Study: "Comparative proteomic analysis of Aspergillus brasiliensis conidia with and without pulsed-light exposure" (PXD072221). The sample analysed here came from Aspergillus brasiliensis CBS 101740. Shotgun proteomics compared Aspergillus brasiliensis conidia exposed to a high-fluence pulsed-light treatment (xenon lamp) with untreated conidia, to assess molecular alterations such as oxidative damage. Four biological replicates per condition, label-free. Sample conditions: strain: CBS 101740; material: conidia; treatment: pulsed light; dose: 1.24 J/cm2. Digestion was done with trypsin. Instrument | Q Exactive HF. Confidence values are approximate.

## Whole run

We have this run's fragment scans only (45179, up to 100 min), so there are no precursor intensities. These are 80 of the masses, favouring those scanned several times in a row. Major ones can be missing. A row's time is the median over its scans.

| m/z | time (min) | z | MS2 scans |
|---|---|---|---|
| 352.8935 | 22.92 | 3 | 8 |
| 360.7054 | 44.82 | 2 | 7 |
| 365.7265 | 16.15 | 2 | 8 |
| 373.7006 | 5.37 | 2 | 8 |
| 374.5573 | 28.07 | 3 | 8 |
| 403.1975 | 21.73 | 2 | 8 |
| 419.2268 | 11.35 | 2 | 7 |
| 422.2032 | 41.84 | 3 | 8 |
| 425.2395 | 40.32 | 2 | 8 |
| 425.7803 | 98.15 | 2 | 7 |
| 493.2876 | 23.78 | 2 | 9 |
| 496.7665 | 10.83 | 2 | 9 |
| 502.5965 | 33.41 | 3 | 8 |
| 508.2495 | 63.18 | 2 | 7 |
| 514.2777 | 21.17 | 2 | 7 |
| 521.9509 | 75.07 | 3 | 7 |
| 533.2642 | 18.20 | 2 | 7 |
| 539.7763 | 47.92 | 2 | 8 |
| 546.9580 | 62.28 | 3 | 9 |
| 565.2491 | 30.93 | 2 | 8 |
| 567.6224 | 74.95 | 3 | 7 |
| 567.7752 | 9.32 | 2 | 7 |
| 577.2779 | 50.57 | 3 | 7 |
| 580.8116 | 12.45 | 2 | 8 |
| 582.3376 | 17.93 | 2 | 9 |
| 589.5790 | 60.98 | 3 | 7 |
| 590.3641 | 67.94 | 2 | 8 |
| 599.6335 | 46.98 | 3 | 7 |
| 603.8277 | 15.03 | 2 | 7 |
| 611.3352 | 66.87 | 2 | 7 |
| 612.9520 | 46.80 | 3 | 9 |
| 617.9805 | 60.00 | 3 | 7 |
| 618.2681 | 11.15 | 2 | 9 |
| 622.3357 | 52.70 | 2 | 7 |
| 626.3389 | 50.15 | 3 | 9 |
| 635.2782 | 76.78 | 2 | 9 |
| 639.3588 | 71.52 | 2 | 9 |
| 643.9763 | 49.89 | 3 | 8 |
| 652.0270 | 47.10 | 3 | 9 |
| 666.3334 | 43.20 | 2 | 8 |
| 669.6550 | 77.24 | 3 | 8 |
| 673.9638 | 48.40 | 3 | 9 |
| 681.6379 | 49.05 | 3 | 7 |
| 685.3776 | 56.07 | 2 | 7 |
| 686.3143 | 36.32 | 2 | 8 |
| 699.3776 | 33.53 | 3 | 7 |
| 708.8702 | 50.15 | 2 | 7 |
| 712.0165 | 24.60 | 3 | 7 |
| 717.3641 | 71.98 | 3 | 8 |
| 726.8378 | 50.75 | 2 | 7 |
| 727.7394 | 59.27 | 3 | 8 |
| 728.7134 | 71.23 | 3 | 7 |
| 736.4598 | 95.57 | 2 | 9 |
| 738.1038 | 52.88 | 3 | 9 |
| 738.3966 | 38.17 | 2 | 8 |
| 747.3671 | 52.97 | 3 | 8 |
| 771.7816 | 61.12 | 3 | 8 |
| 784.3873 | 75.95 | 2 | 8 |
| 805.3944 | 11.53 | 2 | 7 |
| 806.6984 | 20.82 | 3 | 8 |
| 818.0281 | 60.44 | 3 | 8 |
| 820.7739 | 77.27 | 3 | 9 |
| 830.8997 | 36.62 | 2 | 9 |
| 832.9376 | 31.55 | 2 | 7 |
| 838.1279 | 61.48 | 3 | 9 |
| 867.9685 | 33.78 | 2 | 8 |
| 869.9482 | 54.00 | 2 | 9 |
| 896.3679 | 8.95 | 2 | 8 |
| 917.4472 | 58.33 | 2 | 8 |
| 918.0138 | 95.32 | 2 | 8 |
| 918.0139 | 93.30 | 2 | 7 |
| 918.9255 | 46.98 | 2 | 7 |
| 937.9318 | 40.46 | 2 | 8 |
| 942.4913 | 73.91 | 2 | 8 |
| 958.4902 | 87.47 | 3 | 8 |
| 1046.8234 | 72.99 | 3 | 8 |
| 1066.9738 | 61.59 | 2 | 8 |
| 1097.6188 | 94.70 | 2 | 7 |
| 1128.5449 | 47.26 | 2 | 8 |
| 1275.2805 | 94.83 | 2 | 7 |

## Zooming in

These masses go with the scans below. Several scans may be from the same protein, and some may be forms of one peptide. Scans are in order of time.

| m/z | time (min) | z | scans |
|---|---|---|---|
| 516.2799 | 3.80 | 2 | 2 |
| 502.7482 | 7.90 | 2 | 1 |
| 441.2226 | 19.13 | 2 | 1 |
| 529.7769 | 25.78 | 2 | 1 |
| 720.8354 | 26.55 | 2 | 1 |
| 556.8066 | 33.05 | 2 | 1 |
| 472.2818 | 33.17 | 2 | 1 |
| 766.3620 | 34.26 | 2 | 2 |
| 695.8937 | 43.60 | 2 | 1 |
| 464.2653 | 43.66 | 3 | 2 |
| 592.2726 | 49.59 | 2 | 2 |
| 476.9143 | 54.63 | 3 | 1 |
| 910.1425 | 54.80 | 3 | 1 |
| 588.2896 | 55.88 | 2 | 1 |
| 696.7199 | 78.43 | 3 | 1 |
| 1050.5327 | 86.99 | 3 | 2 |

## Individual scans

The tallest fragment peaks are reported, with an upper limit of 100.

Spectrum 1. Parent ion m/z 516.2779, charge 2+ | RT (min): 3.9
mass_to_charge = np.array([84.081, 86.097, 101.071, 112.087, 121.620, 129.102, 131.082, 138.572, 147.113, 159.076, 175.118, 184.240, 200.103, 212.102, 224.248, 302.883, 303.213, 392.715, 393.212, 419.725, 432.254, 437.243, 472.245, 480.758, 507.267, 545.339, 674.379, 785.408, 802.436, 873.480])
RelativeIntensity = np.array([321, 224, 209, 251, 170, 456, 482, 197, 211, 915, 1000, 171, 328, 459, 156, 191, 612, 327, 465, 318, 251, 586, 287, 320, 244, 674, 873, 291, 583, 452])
Best hit: ASAQEIEKR (99%)
Labelled peaks: immonium K-NH3 = 84.081; immonium L/I = 86.097; immonium Q = 101.071; immonium R-NH3 = 112.087; a2 = 131.082; b2 = 159.076; y1 = 175.118; int AQ = 200.103; b3-H2O = 212.102; y2 = 303.213; y6-H2O++ = 392.715; y6-NH3++ = 393.212; y3 = 432.254; y7++ = 437.243; y8-NH3++ = 472.245; y8++ = 480.758; precursor-H2O++ = 507.267; y4 = 545.339; y5 = 674.379; y6-NH3 = 785.408; y6 = 802.436; y7 = 873.480

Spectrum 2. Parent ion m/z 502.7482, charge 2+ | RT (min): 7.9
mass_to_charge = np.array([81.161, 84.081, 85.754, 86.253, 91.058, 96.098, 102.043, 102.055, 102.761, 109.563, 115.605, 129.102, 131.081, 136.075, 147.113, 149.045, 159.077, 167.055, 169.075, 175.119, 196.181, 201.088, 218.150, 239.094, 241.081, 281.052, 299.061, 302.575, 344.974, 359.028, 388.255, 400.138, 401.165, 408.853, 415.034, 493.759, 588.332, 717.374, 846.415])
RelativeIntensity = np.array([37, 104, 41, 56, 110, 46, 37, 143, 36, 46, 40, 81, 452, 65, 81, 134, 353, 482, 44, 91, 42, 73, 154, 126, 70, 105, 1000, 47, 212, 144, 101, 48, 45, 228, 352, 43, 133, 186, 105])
Best hit: SAEEAEAVAK (99%)
Labelled peaks: immonium K-NH3 = 84.081; immonium E = 102.055; y1-H2O = 129.102; a2 = 131.081; y1 = 147.113; b2 = 159.077; y2 = 218.150; y4 = 388.255; int AEEA = 401.165; y6 = 588.332; y7 = 717.374; y8 = 846.415

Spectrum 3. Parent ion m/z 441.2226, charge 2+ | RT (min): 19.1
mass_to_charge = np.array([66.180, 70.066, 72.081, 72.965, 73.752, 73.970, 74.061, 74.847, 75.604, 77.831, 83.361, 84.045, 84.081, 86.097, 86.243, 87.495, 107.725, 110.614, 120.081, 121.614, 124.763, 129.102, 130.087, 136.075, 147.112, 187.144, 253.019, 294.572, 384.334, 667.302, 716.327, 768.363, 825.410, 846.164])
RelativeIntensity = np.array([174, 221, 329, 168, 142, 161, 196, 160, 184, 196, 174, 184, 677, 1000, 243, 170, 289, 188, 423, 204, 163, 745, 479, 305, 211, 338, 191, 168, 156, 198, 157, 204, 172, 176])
Best hit: not identified

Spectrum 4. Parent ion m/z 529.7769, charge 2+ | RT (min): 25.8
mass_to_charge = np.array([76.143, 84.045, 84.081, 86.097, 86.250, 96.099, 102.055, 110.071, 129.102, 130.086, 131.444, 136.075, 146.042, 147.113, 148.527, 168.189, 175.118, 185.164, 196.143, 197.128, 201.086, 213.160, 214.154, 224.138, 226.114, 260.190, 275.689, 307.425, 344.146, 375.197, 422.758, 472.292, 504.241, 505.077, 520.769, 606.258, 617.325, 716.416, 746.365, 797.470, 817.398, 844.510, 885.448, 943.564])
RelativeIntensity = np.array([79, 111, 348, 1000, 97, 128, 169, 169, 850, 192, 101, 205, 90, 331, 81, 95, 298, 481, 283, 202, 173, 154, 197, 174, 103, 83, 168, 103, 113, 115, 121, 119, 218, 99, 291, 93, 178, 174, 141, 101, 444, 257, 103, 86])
Best hit: QLAEIEAER (99%)
Labelled peaks: immonium E-H2O = 84.045; immonium L/I = 86.097; immonium E = 102.055; y1 = 175.118; a2 = 214.154; b2-H2O = 224.138; y3 = 375.197; y4 = 504.241; precursor-H2O++ = 520.769; y5 = 617.325; y6 = 746.365; y7 = 817.398

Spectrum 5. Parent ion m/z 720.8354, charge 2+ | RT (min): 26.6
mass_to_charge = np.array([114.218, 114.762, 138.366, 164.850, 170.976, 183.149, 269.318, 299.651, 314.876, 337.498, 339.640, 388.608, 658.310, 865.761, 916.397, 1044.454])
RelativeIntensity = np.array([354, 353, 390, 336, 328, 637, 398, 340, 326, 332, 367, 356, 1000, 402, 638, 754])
Best hit: DAPLQEEPEAGER (90%)
Labelled peaks: y6 = 658.310; y8 = 916.397; y9 = 1044.454

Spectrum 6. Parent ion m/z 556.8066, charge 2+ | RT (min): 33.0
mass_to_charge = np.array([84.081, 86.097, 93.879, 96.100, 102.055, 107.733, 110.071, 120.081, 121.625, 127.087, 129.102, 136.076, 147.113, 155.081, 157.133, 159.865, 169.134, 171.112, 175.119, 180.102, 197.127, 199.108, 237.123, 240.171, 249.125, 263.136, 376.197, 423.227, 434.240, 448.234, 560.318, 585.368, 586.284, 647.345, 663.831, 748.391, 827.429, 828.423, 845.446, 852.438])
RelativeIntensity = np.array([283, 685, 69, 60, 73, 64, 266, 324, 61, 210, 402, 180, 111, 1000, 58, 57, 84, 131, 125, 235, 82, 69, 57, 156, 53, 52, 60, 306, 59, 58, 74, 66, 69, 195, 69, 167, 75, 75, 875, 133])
Best hit: GPIPTSALSNR (99%)
Labelled peaks: immonium L/I = 86.097; a2 = 127.087; b2 = 155.081; int PT-CO = 171.112; y1 = 175.119; int PT = 199.108; a3 = 240.171; y3 = 376.197; y8++ = 423.227; y5 = 560.318; y6 = 647.345; y7 = 748.391; y8-H2O = 827.429; y8-NH3 = 828.423; y8 = 845.446

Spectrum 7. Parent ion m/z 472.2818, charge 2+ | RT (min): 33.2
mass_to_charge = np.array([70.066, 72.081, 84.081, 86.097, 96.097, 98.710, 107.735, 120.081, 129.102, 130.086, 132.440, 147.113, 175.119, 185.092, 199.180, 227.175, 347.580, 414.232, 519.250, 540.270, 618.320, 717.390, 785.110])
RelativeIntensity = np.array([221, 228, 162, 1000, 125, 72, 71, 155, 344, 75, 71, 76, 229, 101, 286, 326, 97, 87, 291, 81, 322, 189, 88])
Best hit: LLVVGTADR (85%)
Labelled peaks: immonium V = 72.081; immonium L/I = 86.097; y1 = 175.119; a2 = 199.180; b2 = 227.175; y5 = 519.250; y6 = 618.320; y7 = 717.390

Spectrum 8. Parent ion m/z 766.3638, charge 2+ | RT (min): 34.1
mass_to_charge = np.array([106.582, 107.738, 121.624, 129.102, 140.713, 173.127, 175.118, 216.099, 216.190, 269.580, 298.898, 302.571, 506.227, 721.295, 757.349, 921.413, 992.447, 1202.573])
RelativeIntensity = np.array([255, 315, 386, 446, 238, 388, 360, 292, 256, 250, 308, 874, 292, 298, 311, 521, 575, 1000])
Best hit: QSNPIATVEC[Carbamidomethyl]QER (99%)
Labelled peaks: y1 = 175.118; b2 = 216.099; y5 = 721.295; precursor-H2O++ = 757.349; y7 = 921.413; y8 = 992.447; y10 = 1202.573

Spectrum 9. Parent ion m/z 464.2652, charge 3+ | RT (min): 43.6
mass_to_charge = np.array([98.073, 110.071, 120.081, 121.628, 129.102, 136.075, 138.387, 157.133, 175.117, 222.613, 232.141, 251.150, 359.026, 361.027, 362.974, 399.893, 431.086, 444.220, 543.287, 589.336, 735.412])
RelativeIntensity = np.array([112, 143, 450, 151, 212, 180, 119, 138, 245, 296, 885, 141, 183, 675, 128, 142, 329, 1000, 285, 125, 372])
Best hit: HIGIVSAGLVPDGR (90%)
Labelled peaks: immonium H = 110.071; y1 = 175.117; y4++ = 222.613; y2 = 232.141; b2 = 251.150; y4 = 444.220; y5 = 543.287; b8 = 735.412

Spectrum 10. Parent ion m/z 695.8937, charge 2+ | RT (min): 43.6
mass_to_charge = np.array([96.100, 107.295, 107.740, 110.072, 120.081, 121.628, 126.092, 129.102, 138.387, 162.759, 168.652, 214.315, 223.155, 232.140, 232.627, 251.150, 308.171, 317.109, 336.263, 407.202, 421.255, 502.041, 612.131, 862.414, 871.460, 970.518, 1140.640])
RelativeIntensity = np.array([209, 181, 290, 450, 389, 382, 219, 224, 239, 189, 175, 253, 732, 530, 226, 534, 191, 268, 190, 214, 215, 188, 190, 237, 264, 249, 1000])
Best hit: HIGIVSAGLVPDGR (90%)
Labelled peaks: immonium H = 110.072; a2 = 223.155; y2 = 232.140; b2 = 251.150; b3 = 308.171; b4 = 421.255; y9 = 871.460; y12 = 1140.640

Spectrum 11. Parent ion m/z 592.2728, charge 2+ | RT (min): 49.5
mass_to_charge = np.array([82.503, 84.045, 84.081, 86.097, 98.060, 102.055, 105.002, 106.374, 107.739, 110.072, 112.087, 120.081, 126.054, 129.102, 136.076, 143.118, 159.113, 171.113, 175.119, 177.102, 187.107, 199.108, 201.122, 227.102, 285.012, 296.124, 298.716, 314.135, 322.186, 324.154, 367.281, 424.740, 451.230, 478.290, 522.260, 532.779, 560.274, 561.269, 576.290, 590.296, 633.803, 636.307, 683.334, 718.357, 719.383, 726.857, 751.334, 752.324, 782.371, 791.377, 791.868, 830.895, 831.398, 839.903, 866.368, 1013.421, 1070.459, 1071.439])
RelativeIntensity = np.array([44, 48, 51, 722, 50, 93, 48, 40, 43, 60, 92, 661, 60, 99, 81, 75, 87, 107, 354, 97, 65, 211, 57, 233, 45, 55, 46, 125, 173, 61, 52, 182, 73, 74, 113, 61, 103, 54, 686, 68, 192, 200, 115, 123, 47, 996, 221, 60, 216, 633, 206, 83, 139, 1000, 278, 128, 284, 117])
Best hit: LGFDDNAEFR (99%)
Labelled peaks: immonium E-H2O = 84.045; immonium L/I = 86.097; immonium E = 102.055; immonium R-NH3 = 112.087; immonium F = 120.081; a2 = 143.118; b2 = 171.113; y1 = 175.119; y2 = 322.186; y3 = 451.230; y4 = 522.260; y5 = 636.307; y6 = 751.334; y7 = 866.368; y8 = 1013.421; y9 = 1070.459

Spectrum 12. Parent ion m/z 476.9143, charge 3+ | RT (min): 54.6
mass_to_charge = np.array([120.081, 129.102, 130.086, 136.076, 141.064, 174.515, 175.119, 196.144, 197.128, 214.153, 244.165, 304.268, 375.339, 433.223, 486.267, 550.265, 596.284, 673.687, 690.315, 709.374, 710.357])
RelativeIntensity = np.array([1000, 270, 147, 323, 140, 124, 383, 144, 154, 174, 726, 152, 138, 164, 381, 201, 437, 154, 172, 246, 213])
Best hit: REFYLAVLM[Oxidation]DR (99%)
Labelled peaks: immonium F = 120.081; immonium Y = 136.076; y1 = 175.119; b3 = 433.223; y4-CH4SO = 486.267; y4 = 550.265; b4 = 596.284; b5 = 709.374

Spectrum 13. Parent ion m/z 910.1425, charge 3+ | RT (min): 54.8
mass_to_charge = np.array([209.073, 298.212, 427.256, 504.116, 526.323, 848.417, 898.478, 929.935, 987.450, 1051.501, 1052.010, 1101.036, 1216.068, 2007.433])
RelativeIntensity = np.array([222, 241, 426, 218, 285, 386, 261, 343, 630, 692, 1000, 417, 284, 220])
Best hit: no reliable match

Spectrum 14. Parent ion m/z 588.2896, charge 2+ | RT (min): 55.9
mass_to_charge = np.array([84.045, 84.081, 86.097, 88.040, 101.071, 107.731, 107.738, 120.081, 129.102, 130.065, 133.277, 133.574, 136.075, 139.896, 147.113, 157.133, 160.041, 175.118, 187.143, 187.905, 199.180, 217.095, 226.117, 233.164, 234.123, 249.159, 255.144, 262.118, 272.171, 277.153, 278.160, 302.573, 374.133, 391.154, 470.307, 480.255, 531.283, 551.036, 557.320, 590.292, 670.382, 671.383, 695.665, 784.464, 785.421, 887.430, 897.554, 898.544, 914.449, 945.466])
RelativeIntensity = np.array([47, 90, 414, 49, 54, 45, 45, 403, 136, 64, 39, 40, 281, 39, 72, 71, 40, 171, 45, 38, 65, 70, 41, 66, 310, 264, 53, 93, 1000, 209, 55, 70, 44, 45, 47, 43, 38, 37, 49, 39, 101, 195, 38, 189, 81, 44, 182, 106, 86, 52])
Best hit: NFEDLGLDPR (98%)
Labelled peaks: immonium E-H2O = 84.045; immonium L/I = 86.097; immonium D = 88.040; immonium F = 120.081; y1 = 175.118; a2 = 234.123; y2-NH3 = 255.144; b2 = 262.118; y2 = 272.171; b3-NH3 = 374.133; b3 = 391.154; y6 = 670.382; y7 = 785.421; y8 = 914.449

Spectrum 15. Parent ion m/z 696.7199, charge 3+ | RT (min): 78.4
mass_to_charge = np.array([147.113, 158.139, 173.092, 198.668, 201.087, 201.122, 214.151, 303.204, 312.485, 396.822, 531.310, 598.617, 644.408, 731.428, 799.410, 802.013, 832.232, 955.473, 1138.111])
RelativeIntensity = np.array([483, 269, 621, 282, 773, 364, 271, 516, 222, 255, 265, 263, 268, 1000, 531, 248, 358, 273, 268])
Best hit: AELEKLDLSSGTLSLLDGVK (90%)
Labelled peaks: y1 = 147.113; a2 = 173.092; b2 = 201.087; int LS = 201.122; y3 = 303.204; y5 = 531.310; y6 = 644.408; y7 = 731.428; b7 = 799.410

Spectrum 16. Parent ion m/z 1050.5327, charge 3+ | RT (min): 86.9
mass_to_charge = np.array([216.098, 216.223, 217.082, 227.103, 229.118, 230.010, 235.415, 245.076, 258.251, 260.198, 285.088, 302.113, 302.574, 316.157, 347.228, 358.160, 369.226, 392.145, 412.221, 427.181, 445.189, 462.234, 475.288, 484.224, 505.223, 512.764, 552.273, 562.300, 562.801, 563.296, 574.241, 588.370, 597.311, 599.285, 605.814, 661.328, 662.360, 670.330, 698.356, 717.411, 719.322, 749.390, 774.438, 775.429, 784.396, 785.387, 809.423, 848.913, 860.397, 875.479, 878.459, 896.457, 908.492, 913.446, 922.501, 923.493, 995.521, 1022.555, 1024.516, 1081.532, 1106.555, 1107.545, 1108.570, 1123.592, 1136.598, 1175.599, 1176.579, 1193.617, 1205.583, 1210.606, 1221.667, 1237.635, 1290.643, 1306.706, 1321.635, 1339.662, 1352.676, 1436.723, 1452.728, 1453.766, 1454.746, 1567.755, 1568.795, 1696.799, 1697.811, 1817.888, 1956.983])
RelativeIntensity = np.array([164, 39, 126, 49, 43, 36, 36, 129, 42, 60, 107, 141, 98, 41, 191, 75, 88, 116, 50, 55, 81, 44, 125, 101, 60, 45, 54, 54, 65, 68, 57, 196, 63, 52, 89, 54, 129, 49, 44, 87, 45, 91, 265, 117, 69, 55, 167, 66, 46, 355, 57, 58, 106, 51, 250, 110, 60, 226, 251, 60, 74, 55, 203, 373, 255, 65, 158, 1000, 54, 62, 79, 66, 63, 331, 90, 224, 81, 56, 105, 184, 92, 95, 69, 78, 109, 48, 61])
Best hit: DIAGAIYPVLEDVPQFEM[Oxidation]NLDLMLRNR selected as M+1 (15%); or DIAGAIYPVLEDVPQFEMNLDLM[Oxidation]LRNR selected as M+1 (15%)
Labelled peaks, taking the likeliest candidate: b2 = 229.118; y12++ = 784.396; y22-NH3++ = 1352.676; b14 = 1453.766; y12 = 1567.755

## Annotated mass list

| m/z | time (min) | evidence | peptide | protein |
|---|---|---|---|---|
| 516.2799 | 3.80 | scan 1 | ASAQEIEKR | RNA helicase (A0A1L9U831) |
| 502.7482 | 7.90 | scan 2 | SAEEAEAVAK | Succinate--CoA ligase [ADP-forming] subunit beta, mitochondrial (A0A1L9UZ11) |
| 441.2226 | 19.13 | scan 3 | unknown | - |
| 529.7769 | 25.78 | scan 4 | QLAEIEAER | ABC transporter domain-containing protein (A0A1L9UBG9) |
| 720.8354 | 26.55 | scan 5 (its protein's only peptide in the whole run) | DAPLQEEPEAGER | Zinc finger CHCC-type domain-containing protein (A0A1L9UVK5) (rests on one peptide) |
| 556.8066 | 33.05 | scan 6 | GPIPTSALSNR | Proteasome subunit alpha type (A0A1L9UGN8) |
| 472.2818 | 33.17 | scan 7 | LLVVGTADR | WD40 repeat protein poxJ (A0A1L9UQT5) |
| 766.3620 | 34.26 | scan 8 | QSNPIATVEC[Carbamidomethyl]QER | WD40 repeat protein poxJ (A0A1L9UQT5) |
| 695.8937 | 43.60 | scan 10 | HIGIVSAGLVPDGR | Proteasome subunit alpha type (A0A1L9UGN8) |
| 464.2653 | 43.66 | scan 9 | HIGIVSAGLVPDGR | Proteasome subunit alpha type (A0A1L9UGN8) |
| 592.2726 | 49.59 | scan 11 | LGFDDNAEFR | Succinate--CoA ligase [ADP-forming] subunit beta, mitochondrial (A0A1L9UZ11) |
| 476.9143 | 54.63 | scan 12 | REFYLAVLM[Oxidation]DR | Succinate--CoA ligase [ADP-forming] subunit beta, mitochondrial (A0A1L9UZ11) |
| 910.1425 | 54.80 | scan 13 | unknown | - |
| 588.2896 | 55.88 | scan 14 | NFEDLGLDPR | RNA helicase (A0A1L9U831) |
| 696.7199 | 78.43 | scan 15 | AELEKLDLSSGTLSLLDGVK | Proteasome subunit alpha type (A0A1L9UGN8) |
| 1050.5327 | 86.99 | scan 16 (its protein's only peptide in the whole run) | DIAGAIYPVLEDVPQFEM[Oxidation]NLDLMLRNR selected as M+1 (only a guess) | Zn(2)-C6 fungal-type domain-containing protein (A0A1L9UW16), if the peptide is right (rests on one peptide) |

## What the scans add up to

- Scans 1 and 14: 2 peptides of RNA helicase (ASPBRDRAFT_47350, A0A1L9U831). These scans cover residues 75-84 and 329-337 of its 482 residues.
- Scans 2, 11 and 12: 3 peptides of Succinate--CoA ligase [ADP-forming] subunit beta, mitochondrial (ASPBRDRAFT_165149, A0A1L9UZ11). These scans cover residues 59-68, 145-155 and 255-264 of its 443 residues.
- Scans 6, 9, 10 and 15: 3 peptides of Proteasome subunit alpha type (ASPBRDRAFT_56558, A0A1L9UGN8). These scans cover residues 73-86, 105-115 and 201-220 of its 299 residues.
- Scans 7 and 8: 2 peptides of WD40 repeat protein poxJ (ASPBRDRAFT_121699, A0A1L9UQT5). These scans cover residues 156-168 and 178-186 of its 361 residues.